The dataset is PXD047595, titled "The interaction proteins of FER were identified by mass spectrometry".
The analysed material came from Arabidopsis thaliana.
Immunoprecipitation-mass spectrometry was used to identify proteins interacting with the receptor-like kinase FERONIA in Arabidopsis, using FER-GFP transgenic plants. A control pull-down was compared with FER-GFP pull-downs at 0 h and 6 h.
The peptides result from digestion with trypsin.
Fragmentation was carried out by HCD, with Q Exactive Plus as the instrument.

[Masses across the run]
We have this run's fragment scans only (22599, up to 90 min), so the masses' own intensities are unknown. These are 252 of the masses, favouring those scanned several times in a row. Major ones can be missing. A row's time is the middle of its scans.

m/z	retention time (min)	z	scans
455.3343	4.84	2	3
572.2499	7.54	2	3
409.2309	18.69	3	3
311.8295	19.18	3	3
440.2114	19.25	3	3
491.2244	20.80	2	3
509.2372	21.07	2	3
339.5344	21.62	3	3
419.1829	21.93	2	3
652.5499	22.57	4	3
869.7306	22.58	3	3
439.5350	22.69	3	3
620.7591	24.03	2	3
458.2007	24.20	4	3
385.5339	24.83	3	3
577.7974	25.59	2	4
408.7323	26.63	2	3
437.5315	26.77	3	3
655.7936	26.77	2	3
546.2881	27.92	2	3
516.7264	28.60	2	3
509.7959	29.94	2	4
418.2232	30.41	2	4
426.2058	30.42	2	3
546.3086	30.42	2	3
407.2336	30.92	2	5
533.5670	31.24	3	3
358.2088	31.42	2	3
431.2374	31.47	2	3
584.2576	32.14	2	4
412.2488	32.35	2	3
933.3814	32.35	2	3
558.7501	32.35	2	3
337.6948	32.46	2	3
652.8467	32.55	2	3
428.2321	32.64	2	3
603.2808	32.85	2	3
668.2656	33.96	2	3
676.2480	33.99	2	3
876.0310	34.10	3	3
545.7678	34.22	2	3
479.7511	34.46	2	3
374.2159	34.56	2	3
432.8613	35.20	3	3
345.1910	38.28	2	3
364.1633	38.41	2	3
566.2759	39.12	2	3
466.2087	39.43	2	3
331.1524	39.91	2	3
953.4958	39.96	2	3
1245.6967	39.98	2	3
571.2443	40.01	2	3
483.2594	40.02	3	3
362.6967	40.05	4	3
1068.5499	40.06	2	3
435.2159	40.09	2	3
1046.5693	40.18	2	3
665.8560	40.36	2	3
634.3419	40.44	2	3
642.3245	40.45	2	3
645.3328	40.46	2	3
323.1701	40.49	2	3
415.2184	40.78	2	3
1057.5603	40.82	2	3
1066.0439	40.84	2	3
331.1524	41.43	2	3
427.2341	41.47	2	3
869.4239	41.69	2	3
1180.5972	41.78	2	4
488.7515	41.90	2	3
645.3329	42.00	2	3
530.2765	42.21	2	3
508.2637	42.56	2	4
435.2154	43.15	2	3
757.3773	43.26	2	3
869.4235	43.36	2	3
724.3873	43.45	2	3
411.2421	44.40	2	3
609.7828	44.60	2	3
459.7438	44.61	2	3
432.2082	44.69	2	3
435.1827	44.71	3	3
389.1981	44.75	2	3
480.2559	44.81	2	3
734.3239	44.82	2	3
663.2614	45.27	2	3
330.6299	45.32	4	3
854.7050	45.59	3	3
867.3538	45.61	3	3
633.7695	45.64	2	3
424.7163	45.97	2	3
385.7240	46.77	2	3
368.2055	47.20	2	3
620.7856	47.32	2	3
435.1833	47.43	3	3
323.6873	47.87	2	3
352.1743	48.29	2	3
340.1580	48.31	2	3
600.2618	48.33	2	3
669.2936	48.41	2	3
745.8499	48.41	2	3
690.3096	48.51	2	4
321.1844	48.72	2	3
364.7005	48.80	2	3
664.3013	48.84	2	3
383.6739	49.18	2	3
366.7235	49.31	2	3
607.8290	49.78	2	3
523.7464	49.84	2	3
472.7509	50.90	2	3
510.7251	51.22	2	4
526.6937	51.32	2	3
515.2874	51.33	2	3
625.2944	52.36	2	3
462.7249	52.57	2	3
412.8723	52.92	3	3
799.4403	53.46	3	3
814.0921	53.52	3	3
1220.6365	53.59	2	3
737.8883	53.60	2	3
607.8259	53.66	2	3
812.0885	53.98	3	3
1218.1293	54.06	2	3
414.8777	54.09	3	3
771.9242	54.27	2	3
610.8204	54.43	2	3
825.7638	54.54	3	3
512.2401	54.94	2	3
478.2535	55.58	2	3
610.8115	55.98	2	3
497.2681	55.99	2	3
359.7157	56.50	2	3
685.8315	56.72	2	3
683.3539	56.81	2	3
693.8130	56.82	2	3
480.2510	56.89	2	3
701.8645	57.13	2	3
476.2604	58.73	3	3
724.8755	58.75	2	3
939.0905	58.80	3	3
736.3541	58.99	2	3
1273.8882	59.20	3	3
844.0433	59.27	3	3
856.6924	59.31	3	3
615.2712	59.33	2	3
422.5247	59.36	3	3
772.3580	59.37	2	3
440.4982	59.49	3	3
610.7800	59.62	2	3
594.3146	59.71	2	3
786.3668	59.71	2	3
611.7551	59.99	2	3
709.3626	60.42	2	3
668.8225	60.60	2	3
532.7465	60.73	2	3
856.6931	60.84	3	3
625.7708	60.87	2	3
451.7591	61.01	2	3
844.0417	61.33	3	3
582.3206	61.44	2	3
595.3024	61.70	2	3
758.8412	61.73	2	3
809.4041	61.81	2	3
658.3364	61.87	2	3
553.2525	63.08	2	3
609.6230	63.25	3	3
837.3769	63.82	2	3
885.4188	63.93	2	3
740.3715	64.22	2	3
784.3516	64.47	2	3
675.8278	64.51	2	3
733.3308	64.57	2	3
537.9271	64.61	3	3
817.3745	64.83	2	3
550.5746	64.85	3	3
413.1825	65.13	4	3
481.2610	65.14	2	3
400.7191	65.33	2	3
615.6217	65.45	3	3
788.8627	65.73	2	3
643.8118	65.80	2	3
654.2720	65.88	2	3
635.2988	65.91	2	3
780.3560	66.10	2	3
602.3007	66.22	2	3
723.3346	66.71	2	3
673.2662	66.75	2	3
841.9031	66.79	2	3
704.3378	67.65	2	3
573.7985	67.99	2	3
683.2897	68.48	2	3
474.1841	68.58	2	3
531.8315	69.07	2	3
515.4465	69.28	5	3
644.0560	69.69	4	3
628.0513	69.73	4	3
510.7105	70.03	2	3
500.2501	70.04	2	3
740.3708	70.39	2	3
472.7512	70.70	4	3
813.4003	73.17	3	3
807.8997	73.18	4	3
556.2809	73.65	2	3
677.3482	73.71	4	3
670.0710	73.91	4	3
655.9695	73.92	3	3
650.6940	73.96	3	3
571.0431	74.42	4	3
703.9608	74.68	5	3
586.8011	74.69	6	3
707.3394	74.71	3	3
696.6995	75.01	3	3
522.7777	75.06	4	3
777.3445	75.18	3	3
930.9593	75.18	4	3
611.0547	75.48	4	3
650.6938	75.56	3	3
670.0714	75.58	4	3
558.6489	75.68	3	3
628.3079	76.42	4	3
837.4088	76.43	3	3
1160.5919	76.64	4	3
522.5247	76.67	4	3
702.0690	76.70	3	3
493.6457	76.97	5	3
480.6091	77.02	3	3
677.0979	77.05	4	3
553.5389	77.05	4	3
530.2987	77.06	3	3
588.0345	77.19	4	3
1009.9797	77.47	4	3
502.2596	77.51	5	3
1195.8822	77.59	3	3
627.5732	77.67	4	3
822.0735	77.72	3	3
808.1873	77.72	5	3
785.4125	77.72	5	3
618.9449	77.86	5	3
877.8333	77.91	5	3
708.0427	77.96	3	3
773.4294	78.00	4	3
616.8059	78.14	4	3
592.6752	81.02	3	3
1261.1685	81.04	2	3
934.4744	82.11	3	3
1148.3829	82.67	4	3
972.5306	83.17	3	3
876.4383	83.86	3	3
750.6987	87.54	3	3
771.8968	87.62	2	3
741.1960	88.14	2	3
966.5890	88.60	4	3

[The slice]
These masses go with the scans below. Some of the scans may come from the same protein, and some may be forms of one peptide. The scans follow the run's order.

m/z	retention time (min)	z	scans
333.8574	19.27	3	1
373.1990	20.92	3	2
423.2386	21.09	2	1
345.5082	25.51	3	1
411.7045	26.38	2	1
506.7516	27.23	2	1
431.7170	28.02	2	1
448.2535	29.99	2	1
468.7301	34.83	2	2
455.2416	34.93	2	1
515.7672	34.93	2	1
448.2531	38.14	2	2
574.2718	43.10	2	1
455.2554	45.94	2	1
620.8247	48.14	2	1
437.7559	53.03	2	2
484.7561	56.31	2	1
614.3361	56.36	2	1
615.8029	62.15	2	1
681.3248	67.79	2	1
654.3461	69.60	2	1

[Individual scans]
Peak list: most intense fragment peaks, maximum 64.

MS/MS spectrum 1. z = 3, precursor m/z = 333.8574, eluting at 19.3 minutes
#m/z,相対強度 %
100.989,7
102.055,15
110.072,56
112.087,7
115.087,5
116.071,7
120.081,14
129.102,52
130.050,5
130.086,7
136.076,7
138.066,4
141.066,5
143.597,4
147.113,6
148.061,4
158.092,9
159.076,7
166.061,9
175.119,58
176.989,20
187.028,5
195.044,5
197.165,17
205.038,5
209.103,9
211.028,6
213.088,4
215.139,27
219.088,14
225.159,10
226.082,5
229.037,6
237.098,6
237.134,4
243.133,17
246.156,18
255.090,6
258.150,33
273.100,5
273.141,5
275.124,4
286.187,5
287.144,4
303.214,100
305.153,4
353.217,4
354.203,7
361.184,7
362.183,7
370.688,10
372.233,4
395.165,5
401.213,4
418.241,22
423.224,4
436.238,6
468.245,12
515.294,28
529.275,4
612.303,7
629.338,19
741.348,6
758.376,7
What each peak is:
ion	m/z
immonium E	102.055
immonium R-NH3	112.087
y2-NH3(2+)	143.597
y1-NH3	158.092
y1	175.119
internal-PD	213.088
internal-LE-CO	215.139
b2-NH3	225.159
internal-LE	243.133
y4(2+)	258.150
y2-NH3	286.187
y2	303.214
b3-H2O	353.217
b3-NH3	354.203
y6-H2O(2+)	370.688
y3-NH3	401.213
y3	418.241
y7(2+)	436.238
b4-NH3	468.245
y4	515.294
y5	629.338
y6-NH3	741.348
y6	758.376
Sequences that fit:
  KLENPDKR, probability 99%
Source protein: Probable mitochondrial-processing peptidase subunit beta, mitochondrial (MPPbeta, Q42290)

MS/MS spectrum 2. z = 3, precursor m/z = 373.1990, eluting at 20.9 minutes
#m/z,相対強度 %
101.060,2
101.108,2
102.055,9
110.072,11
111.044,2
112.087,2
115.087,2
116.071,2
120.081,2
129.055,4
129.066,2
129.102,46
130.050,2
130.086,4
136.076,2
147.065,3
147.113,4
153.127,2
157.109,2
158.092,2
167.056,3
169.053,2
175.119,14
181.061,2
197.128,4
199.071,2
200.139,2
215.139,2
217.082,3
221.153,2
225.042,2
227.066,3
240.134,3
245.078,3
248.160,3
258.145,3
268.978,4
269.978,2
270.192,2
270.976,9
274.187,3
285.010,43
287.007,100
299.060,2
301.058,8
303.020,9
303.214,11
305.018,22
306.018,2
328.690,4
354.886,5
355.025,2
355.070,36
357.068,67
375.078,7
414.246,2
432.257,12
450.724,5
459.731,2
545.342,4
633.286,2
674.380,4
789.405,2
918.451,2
What each peak is:
ion	m/z
immonium K	101.108
immonium E	102.055
immonium R-NH3	112.087
y1-H2O	157.109
y1-NH3	158.092
y1	175.119
b2	200.139
y2	303.214
y5-H2O(2+)	328.690
y3-H2O	414.246
y3	432.257
y7-H2O(2+)	450.724
y7(2+)	459.731
y4	545.342
y5	674.380
y6	789.405
y7	918.451
Sequences that fit:
  AKEDEIEKR, probability 90%
Source protein: Expressed protein (At2g36410, Q9SJR4)

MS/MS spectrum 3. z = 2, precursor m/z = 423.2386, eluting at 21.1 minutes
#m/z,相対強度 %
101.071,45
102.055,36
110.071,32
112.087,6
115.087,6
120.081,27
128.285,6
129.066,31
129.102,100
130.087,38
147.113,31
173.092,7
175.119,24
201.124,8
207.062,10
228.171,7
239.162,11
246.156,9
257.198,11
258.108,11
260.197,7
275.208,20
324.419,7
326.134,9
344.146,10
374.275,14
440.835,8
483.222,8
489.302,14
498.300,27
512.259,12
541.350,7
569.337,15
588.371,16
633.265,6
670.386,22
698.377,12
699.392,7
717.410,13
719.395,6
What each peak is:
ion	m/z
a2	101.071
immonium E	102.055
b2	129.066
y1-H2O	129.102
y1-NH3	130.087
y1	147.113
y2-H2O	257.198
b3	258.108
y2	275.208
internal-EVD-H2O	326.134
internal-EVD	344.146
y3	374.275
y4	489.302
y5	588.371
y6	717.410
Sequences that fit:
  GAEVDVKK, probability 95%
Source protein: Rubredoxin family protein (AN1_LOCUS22495, A0A5S9Y595)

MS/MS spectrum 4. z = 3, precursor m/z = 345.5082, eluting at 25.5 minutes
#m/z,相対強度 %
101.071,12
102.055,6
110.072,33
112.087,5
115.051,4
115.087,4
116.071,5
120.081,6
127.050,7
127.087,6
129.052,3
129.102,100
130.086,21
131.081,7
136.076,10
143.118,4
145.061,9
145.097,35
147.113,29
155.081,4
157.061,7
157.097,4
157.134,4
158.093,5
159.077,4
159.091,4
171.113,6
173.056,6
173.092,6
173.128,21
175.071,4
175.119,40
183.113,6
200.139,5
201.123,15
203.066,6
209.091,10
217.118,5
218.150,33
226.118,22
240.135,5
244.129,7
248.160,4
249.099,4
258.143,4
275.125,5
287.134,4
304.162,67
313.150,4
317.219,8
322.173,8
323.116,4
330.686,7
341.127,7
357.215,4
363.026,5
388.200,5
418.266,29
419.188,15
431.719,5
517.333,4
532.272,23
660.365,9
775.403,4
What each peak is:
ion	m/z
immonium E	102.055
immonium R-NH3	112.087
a2	145.097
b2-H2O	155.081
y1-NH3	158.093
b2	173.092
y1	175.119
y2-NH3	287.134
y2	304.162
y5-NH3(2+)	322.173
y5(2+)	330.686
internal-DKL	357.215
y6(2+)	388.200
y3	419.188
y7(2+)	431.719
y4	532.272
y5	660.365
y6	775.403
Sequences that fit:
  TASDKLDER, probability 99%
Source protein: Eukaryotic translation initiation factor 4G (EIF4G, Q76E23)

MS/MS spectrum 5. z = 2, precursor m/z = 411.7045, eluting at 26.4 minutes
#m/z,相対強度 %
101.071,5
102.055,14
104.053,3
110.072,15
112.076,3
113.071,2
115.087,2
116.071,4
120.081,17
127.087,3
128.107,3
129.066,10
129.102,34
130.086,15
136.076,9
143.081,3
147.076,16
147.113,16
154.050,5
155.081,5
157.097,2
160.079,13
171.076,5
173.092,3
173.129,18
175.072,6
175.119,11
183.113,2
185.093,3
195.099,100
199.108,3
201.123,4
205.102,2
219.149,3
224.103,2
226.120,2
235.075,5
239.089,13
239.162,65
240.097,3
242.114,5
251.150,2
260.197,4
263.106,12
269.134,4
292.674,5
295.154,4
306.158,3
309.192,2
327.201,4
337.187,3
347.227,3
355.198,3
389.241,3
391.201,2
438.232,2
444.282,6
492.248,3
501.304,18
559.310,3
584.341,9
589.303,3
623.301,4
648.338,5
What each peak is:
ion	m/z
immonium M	104.053
y1-H2O	129.102
y1-NH3	130.086
a2	147.076
y1	147.113
b2	175.072
y2	260.197
y3	347.227
y4	444.282
y5	501.304
y6-CH4SO	584.341
y6	648.338
Sequences that fit:
  SSM(+15.99)GPSIK, probability 99%
Source protein: Large ribosomal subunit protein uL1c (RPL1, Q9LY66)

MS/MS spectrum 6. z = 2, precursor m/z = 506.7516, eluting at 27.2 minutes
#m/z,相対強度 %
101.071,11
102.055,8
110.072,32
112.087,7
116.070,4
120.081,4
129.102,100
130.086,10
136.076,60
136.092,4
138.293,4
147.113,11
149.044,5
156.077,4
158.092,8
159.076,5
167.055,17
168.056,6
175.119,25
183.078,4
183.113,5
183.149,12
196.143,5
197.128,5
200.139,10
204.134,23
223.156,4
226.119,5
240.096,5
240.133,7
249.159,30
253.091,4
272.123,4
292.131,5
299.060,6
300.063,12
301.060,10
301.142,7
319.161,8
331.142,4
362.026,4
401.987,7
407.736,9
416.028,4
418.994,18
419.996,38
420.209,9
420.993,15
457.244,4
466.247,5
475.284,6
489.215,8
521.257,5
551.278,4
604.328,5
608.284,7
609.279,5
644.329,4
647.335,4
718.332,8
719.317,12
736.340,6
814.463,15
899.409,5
What each peak is:
ion	m/z
immonium Q	101.071
y1-H2O	129.102
y1-NH3	130.086
immonium Y	136.076
y1	147.113
y2	204.134
a2	249.159
y3	319.161
y4	420.209
y5	521.257
y6	608.284
y7-H2O	718.332
y7-NH3	719.317
y7	736.340
y8	899.409
Sequences that fit:
  LYQSTTDGK, probability 99%
Source protein: Fructose-bisphosphate aldolase 1, chloroplastic (FBA1, Q9SJU4)

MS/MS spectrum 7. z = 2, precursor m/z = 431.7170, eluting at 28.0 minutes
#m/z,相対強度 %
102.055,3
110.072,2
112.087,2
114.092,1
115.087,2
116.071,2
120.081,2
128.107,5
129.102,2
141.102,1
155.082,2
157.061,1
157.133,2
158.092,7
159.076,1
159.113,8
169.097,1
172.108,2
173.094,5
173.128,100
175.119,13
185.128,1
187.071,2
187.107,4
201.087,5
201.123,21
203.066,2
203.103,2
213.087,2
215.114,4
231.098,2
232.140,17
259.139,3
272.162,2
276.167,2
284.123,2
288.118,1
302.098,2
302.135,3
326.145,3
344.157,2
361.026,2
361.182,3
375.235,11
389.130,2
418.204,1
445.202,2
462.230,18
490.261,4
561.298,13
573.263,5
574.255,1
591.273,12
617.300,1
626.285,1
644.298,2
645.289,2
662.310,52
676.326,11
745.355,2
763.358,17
What each peak is:
ion	m/z
immonium R-NH3	112.087
y1-NH3	158.092
a2	159.113
b2-H2O	169.097
y1	175.119
b2	187.107
y2-NH3	259.139
y2	276.167
b3-H2O	284.123
internal-DAD	302.098
b3	302.135
y3	375.235
internal-SDAD	389.130
y4	490.261
y5	561.298
y6	676.326
y7	763.358
Sequences that fit:
  VSDADVTR, probability 99%
Source protein: Probable mitochondrial-processing peptidase subunit beta, mitochondrial (MPPbeta, Q42290)

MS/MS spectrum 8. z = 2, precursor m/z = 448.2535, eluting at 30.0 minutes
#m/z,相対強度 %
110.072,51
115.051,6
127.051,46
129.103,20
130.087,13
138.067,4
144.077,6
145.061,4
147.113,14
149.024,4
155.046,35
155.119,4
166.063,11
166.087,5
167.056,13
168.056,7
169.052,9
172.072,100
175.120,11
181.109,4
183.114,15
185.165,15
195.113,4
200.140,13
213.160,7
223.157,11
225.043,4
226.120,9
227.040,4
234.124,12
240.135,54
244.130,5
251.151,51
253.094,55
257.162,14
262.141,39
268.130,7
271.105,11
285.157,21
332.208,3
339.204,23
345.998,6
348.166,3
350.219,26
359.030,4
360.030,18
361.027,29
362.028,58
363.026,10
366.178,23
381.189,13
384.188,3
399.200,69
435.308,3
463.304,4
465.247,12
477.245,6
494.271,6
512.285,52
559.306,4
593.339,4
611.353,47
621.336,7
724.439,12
What each peak is:
ion	m/z
immonium H	110.072
y1-H2O	129.103
y1-NH3	130.087
a2	144.077
y1	147.113
b2-NH3	155.046
b2	172.072
internal-IV-CO	185.165
internal-IV	213.160
internal-LH-CO	223.157
y2-H2O	244.130
internal-LH	251.151
internal-HD	253.094
a3	257.162
y2	262.141
b3-NH3	268.130
b3	285.157
internal-VLH	350.219
internal-LHD	366.178
y3-H2O	381.189
y3	399.200
internal-IVLH	463.304
internal-VLHD	465.247
y4-H2O	494.271
y4	512.285
y5-H2O	593.339
y5	611.353
y6	724.439
Sequences that fit:
  GNIVLHDK, probability 99%
Source protein: EP1-like glycoprotein 2 (At1g78830, Q9ZVA2)

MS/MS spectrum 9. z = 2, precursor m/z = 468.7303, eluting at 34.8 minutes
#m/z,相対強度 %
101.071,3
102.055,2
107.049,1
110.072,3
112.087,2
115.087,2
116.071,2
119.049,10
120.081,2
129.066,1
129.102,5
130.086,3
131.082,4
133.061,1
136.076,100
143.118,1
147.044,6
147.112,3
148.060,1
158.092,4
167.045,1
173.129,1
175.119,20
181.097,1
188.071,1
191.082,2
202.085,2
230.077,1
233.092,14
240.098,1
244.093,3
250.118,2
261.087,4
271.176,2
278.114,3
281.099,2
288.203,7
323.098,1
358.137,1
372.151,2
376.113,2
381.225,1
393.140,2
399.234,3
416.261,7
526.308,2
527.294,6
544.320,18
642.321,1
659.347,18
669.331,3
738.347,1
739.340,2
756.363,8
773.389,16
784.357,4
What each peak is:
ion	m/z
immonium Q	101.071
immonium R-NH3	112.087
immonium Y	136.076
y1-NH3	158.092
y1	175.119
internal-ND	230.077
internal-DQ	244.093
a2	250.118
b2-NH3	261.087
y2-NH3	271.176
b2	278.114
y2	288.203
internal-NDQ	358.137
internal-DQQ	372.151
b3-NH3	376.113
b3	393.140
y3-NH3	399.234
y3	416.261
y4-H2O	526.308
y4-NH3	527.294
y4	544.320
y5-NH3	642.321
y5	659.347
y6-NH3	756.363
y6	773.389
Sequences that fit:
  YNDQQLR, probability 99%
Source protein: Large ribosomal subunit protein uL1c (RPL1, Q9LY66)

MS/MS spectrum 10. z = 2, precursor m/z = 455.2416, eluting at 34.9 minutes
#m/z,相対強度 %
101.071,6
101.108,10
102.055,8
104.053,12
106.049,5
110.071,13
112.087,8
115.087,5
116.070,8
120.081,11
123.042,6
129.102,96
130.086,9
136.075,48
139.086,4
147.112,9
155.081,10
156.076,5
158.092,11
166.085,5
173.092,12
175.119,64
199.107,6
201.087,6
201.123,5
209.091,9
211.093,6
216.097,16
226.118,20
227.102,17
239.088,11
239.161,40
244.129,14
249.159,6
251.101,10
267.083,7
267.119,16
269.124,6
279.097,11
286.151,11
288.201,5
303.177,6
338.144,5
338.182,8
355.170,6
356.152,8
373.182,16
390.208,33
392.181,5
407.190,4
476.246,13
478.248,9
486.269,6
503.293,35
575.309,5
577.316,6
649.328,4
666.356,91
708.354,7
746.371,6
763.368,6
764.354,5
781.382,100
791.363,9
What each peak is:
ion	m/z
immonium Q	101.071
a1	101.108
immonium R-NH3	112.087
immonium Y	136.075
y1-NH3	158.092
y1	175.119
internal-LS	201.123
internal-SQ	216.097
b2-H2O	226.118
b2-NH3	227.102
b2	244.129
internal-DY-CO	251.101
internal-DY	279.097
y2-NH3	286.151
y2	303.177
y3-NH3	373.182
y3	390.208
internal-DYL	392.181
b3	407.190
y4-NH3	486.269
y4	503.293
y5-NH3	649.328
y5	666.356
y6-H2O	763.368
y6-NH3	764.354
y6	781.382
Sequences that fit:
  KDYLSQR, probability 99%
Source protein: Small ribosomal subunit protein uS15c (rps15, P56805)

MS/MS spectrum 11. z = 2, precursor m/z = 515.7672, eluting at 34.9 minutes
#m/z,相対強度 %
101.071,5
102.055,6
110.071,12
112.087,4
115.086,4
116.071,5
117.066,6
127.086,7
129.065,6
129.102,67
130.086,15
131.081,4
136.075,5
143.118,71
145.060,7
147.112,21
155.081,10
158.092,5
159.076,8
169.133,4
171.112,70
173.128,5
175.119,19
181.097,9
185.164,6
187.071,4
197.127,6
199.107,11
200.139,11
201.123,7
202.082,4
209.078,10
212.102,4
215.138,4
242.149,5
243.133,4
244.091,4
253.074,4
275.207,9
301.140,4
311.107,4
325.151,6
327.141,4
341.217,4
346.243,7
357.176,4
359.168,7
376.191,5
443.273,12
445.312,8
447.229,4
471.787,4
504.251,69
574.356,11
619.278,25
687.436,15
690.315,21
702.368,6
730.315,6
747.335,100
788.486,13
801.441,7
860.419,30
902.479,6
What each peak is:
ion	m/z
internal-GA-CO	101.071
immonium R-NH3	112.087
internal-GA	129.065
a2	143.118
y1-NH3	158.092
internal-AD-CO	159.076
b2	171.112
y1	175.119
internal-AD	187.071
internal-NS	202.082
internal-IGA	242.149
internal-GAD	244.091
y6-H2O(2+)	301.140
b4	341.217
internal-IGAD	357.176
y3-NH3	359.168
y3	376.191
y4	447.229
y5	504.251
y6	619.278
y7	690.315
y8-NH3	730.315
y8	747.335
y9	860.419
Sequences that fit:
  AVIGADGANSR, probability 99%
Source protein: Geranylgeranyl diphosphate reductase, chloroplastic (CHLP, Q9CA67)

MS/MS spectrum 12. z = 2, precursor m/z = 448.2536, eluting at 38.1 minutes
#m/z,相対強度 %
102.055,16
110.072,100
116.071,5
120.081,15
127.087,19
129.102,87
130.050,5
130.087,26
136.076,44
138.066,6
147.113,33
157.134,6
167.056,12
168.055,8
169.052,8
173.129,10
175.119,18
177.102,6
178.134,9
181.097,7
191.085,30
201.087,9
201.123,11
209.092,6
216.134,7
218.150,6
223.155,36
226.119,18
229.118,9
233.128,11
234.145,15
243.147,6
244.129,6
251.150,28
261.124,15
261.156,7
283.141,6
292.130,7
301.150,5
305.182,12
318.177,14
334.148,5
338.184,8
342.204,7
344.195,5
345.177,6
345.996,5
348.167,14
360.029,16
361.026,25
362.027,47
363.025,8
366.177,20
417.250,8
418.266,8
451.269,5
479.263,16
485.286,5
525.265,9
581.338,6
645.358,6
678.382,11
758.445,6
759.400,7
What each peak is:
ion	m/z
immonium H	110.072
y1-H2O	129.102
y1-NH3	130.087
y1	147.113
a2	223.155
y2-H2O	243.147
y2-NH3	244.129
b2	251.150
y2	261.156
y3-NH3	301.150
y3	318.177
a3	338.184
internal-LDL	342.204
b3-H2O	348.167
b3	366.177
y4	417.250
a4	451.269
b4	479.263
y6	645.358
y7	758.445
Sequences that fit:
  HLDLVGNK, probability 99%
Source protein: Leucine-rich repeat-containing N-terminal plant-type domain-containing protein (At5g12940, A0A5S9Y5U7)

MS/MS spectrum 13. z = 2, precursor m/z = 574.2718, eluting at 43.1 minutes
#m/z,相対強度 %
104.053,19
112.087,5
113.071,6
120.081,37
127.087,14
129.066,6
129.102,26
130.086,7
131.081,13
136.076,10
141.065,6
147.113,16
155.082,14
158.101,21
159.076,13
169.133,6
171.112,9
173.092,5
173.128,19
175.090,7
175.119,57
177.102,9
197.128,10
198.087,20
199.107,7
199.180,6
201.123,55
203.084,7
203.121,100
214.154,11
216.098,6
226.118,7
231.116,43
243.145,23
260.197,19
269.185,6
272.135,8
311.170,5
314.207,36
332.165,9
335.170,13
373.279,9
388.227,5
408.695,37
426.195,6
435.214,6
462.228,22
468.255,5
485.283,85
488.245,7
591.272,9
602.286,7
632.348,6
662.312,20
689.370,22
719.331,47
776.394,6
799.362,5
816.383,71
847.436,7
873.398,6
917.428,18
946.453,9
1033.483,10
What each peak is:
ion	m/z
immonium M	104.053
immonium R-NH3	112.087
internal-PG-CO	127.087
internal-GA	129.066
internal-PG	155.082
internal-TP-CO	171.112
internal-AT	173.092
internal-VT-CO	173.128
y1	175.119
internal-TP	199.107
internal-VT	201.123
a2	203.121
internal-PGA	226.118
b2	231.116
y2-H2O	272.135
b3	332.165
y8(2+)	408.695
internal-PGAEA	426.195
y4	462.228
y5	591.272
y6	662.312
y7	719.331
y8-NH3	799.362
y8	816.383
y9	917.428
Sequences that fit:
  MVTPGAEATDR, probability 99%
Source protein: Fructose-bisphosphate aldolase 1, chloroplastic (FBA1, Q9SJU4)

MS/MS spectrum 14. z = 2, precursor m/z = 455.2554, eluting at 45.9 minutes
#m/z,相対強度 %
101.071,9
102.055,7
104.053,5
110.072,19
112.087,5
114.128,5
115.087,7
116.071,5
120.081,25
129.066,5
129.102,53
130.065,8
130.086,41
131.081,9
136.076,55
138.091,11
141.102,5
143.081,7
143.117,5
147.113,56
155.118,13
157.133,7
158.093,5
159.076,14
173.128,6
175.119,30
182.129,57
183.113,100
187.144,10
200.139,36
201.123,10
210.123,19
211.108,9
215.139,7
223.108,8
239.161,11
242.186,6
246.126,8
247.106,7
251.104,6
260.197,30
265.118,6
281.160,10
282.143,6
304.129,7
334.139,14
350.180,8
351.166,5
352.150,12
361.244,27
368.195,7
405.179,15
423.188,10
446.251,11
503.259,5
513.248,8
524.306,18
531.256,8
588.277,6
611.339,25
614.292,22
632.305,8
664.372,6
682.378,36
What each peak is:
ion	m/z
a1	101.071
y1-H2O	129.102
y1-NH3	130.086
internal-AS-CO	131.081
immonium Y	136.076
y1	147.113
internal-AS	159.076
internal-TL-CO	187.144
a2	200.139
b2-H2O	210.123
b2-NH3	211.108
internal-TL	215.139
internal-SY-CO	223.108
y2-H2O	242.186
internal-YT-H2O	247.106
internal-SY	251.104
y2	260.197
internal-YT	265.118
b3-H2O	281.160
b3-NH3	282.143
internal-SYT-H2O	334.139
internal-SYT	352.150
y3	361.244
b4-H2O	368.195
internal-ASYT	423.188
precursor-H2O(2+)	446.251
y4	524.306
b5-H2O	531.256
y5	611.339
b6-H2O	632.305
y6-H2O	664.372
y6	682.378
Sequences that fit:
  QVASYTLK, probability 99%
Source protein: Fructose-bisphosphate aldolase 1, chloroplastic (FBA1, Q9SJU4)

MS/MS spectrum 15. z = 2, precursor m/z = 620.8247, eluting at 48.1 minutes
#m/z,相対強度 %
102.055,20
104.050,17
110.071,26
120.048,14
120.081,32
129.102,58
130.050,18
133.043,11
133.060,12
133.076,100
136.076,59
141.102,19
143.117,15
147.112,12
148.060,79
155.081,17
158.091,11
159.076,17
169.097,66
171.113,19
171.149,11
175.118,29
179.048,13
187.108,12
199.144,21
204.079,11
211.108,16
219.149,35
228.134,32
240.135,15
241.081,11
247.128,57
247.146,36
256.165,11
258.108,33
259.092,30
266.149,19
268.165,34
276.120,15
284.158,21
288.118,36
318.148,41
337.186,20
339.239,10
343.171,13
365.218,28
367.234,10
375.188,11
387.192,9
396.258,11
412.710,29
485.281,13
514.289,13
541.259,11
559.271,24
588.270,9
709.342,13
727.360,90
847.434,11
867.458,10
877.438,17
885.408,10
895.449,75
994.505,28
What each peak is:
ion	m/z
immonium E	102.055
y1-H2O	130.050
y1	148.060
b2-H2O	240.135
y2	247.128
internal-PAP	266.149
internal-PAV	268.165
internal-PAPA	337.186
internal-PAVV	367.234
b8(2+)	412.710
y5	514.289
b5-H2O	541.259
b5	559.271
b7	727.360
a9	867.458
b9-H2O	877.438
b9	895.449
Sequences that fit:
  KEEATPAPAVVE, probability 99%
Source protein: Plasma membrane-associated cation-binding protein 1 (PCAP1, Q96262)

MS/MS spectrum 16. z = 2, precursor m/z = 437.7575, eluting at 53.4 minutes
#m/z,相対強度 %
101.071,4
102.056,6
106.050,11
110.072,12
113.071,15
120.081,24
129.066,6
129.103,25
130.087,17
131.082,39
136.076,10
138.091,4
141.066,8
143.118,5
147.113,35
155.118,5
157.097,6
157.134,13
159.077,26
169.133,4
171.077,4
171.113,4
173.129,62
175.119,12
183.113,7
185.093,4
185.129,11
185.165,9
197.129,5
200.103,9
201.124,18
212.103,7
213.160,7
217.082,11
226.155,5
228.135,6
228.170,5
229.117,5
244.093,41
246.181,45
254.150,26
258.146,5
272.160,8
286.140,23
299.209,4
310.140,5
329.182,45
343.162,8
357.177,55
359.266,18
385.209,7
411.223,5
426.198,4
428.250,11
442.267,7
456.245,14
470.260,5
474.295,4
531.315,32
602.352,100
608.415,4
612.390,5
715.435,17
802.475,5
What each peak is:
ion	m/z
immonium Q	101.071
y1-H2O	129.103
y1-NH3	130.087
a2	131.082
b2-H2O	141.066
y1	147.113
b2	159.077
y2-H2O	228.170
y2	246.181
b3-H2O	254.150
b3	272.160
internal-IQD	357.177
y3	359.266
precursor-H2O(2+)	428.250
internal-QDIV	456.245
internal-IQDI	470.260
y4	474.295
y5	602.352
y6	715.435
Sequences that fit:
  GTIQDIVK via the M+1 peak, probability 99%
Source protein: hypothetical protein (AT9943_LOCUS20488, A0A7G2FBH2)

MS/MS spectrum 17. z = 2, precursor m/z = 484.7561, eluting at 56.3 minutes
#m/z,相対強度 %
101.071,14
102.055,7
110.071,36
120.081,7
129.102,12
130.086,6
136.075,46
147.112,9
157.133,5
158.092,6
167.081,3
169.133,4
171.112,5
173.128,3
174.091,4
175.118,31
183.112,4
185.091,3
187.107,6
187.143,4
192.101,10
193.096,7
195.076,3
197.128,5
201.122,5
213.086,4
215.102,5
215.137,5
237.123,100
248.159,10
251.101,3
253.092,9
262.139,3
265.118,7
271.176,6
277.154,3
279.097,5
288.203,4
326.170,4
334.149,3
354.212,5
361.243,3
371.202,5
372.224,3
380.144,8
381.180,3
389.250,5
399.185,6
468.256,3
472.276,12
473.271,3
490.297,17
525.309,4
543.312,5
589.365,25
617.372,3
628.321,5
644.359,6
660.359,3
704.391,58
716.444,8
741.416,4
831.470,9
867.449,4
What each peak is:
ion	m/z
immonium Y	136.075
y1-NH3	158.092
internal-VT-CO	173.128
y1	175.118
internal-VT-H2O	183.112
internal-DV-CO	187.107
internal-TI-CO	187.143
internal-TI-H2O	197.128
internal-VT	201.122
internal-DV	215.102
internal-TI	215.137
a2	237.123
internal-YD-CO	251.101
b2	265.118
y2-NH3	271.176
internal-YD	279.097
y2	288.203
y3-NH3	372.224
b3	380.144
y3	389.250
y4-NH3	473.271
y4	490.297
y5	589.365
y6	704.391
y7	867.449
Sequences that fit:
  TYDVTTIR, probability 99%
Source protein: Asparagine synthetase [glutamine-hydrolyzing] 2 (ASN2, Q9LV77) (or a close relative)

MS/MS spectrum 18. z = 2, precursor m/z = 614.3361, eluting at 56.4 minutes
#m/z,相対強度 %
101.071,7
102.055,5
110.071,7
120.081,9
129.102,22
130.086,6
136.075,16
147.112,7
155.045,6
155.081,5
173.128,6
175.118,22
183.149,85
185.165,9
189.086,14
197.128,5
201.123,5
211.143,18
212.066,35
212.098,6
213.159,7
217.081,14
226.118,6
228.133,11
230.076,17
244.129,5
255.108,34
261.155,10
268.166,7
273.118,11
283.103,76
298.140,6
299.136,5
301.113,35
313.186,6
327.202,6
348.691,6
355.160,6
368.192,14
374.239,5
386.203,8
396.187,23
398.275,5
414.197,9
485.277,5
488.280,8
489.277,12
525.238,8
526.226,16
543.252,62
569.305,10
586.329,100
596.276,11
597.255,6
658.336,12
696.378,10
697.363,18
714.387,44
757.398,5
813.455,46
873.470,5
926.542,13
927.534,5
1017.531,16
What each peak is:
ion	m/z
y1-H2O	129.102
y1-NH3	130.086
y1	147.112
a2	183.149
b2	211.143
y2-NH3	244.129
y2	261.155
b3	268.166
y3	374.239
y4	488.280
y9	873.470
y11	1017.531
Sequences that fit:
  PIGSGGGTLNLNK, probability 90%
Source protein: EP1-like glycoprotein 2 (At1g78830, Q9ZVA2) (or a close relative)

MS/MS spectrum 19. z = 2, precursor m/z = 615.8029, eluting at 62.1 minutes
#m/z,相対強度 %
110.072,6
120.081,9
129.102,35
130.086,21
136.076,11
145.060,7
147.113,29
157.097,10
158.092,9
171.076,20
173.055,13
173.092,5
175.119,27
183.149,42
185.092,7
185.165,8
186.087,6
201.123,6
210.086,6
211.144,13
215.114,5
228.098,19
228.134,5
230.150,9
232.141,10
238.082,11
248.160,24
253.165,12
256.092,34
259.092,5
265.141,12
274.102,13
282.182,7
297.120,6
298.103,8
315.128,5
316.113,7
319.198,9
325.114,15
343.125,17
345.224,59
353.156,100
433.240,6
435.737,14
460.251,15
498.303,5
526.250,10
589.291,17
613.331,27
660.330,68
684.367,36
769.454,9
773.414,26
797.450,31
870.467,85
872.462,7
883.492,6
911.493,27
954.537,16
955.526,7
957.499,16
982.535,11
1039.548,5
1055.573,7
What each peak is:
ion	m/z
a2	145.060
y1-NH3	158.092
b2	173.055
y1	175.119
y2-NH3	215.114
y2	232.141
b3-H2O	256.092
b3	274.102
internal-PIA	282.182
internal-AED-H2O	298.103
internal-AED	316.113
b4-H2O	343.125
y3	345.224
y8(2+)	435.737
y4	460.251
internal-PIAED	526.250
y5	589.291
y6	660.330
y7	773.414
y8	870.467
y9	957.499
Sequences that fit:
  DGTSPIAEDIGR, probability 99%
Source protein: Probable mitochondrial-processing peptidase subunit beta, mitochondrial (MPPbeta, Q42290)

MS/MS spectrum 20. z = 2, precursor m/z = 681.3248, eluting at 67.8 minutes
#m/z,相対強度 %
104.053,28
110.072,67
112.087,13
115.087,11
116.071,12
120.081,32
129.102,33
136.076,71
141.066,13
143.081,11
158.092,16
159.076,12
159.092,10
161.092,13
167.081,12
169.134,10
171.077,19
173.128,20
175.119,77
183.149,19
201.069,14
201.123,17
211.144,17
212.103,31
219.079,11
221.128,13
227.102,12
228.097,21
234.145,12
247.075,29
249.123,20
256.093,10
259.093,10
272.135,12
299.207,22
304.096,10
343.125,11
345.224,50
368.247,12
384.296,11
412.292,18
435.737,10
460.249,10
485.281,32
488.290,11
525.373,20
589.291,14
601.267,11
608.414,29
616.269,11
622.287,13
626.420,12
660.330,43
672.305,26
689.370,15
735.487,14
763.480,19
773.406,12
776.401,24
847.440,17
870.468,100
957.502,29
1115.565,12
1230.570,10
Relative to scan 19, the neutral mass is about 131.04 Da heavier. Recurring here: scan 19's y1, y3, y4, y5, y6, y8, y8(2+) and y9. Moved by the same mass: scan 19's b2 to 304.096 (b3 here).
What each peak is:
ion	m/z
immonium M	104.053
immonium R-NH3	112.087
y1-NH3	158.092
y1	175.119
a2	219.079
b2	247.075
b3	304.096
y3	345.224
y8(2+)	435.737
y4	460.249
y5	589.291
y6	660.330
y8	870.468
y9	957.502
y11	1115.565
Sequences that fit:
  MDGTSPIAEDIGR, probability 99%
Source protein: Probable mitochondrial-processing peptidase subunit beta, mitochondrial (MPPbeta, Q42290)

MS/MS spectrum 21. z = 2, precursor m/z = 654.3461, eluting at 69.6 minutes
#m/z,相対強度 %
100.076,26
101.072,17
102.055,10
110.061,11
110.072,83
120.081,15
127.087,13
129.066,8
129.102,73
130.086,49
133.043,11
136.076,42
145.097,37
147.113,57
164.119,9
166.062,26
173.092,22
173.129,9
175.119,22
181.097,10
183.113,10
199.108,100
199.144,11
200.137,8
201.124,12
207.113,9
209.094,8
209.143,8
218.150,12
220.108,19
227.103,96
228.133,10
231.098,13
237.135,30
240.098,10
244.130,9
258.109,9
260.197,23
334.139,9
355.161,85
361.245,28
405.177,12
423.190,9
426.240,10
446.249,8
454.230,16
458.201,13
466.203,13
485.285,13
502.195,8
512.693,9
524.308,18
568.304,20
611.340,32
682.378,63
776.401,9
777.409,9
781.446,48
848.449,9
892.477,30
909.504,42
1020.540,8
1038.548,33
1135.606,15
Relative to scan 14, this peptide measures about 398.18 Da heavier. Shared peaks include that scan's y1, y2, y3, y4, y5 and y6.
What each peak is:
ion	m/z
immonium Q	101.072
immonium E	102.055
y1-H2O	129.102
y1-NH3	130.086
immonium Y	136.076
a2	145.097
y1	147.113
b2	173.092
y2	260.197
internal-PEQ	355.161
y3	361.245
internal-ASYT	423.190
y8-H2O(2+)	446.249
internal-PEQV	454.230
y4	524.308
y10(2+)	568.304
y5	611.340
y6	682.378
y7	781.446
y8-NH3	892.477
y8	909.504
y9-H2O	1020.540
y9	1038.548
y10	1135.606
Sequences that fit:
  ATPEQVASYTLK, probability 99%
Source protein: Fructose-bisphosphate aldolase 1, chloroplastic (FBA1, Q9SJU4)

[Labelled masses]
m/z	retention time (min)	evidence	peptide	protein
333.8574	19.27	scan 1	KLENPDKR	MPPbeta
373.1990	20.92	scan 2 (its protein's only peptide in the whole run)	AKEDEIEKR	Expressed protein (Q9SJR4) (rests on one peptide)
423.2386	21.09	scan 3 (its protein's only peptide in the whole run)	GAEVDVKK	Rubredoxin family protein (A0A5S9Y595) (rests on one peptide)
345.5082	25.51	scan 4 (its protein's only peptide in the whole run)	TASDKLDER	EIF4G (rests on one peptide)
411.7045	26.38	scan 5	SSM(+15.99)GPSIK	RPL1
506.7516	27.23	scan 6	LYQSTTDGK	FBA1
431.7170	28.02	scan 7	VSDADVTR	MPPbeta
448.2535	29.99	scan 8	GNIVLHDK	At1g78830
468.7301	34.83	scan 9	YNDQQLR	RPL1
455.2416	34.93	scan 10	KDYLSQR	rps15
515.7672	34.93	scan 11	AVIGADGANSR	CHLP
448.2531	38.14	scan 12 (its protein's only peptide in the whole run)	HLDLVGNK	Leucine-rich repeat-containing N-terminal plant-type domain-containing protein (A0A5S9Y5U7) (rests on one peptide)
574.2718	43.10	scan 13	MVTPGAEATDR	FBA1
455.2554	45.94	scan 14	QVASYTLK	FBA1
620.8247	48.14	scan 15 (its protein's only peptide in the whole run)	KEEATPAPAVVE	PCAP1 (rests on one peptide)
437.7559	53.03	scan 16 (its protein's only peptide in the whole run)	GTIQDIVK via the M+1 peak	hypothetical protein (A0A7G2FBH2) (rests on one peptide)
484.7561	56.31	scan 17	TYDVTTIR	ASN2 (or a close relative)
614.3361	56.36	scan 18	PIGSGGGTLNLNK	At1g78830 (or a close relative)
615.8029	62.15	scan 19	DGTSPIAEDIGR	MPPbeta
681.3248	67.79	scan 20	MDGTSPIAEDIGR	MPPbeta
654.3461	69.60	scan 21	ATPEQVASYTLK	FBA1

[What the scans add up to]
- Scans 1, 7, 19 and 20: 4 peptides of Probable mitochondrial-processing peptidase subunit beta, mitochondrial (MPPbeta, Q42290). These scans cover residues 67-74, 434-441 and 454-466 of its 531 residues.
- Scans 5 and 9: 2 peptides of Large ribosomal subunit protein uL1c (RPL1, Q9LY66). These scans cover residues 162-168 and 324-331 of its 346 residues.
- Scans 6, 13, 14 and 21: 4 peptides of Fructose-bisphosphate aldolase 1, chloroplastic (FBA1, Q9SJU4). These scans cover residues 123-131 and 271-293 of its 399 residues.
- Scans 8 and 18: 2 peptides of EP1-like glycoprotein 2 (At1g78830, Q9ZVA2). These scans cover residues 146-153 and 273-285 of its 455 residues. 1 of the peptides could also come from a close relative.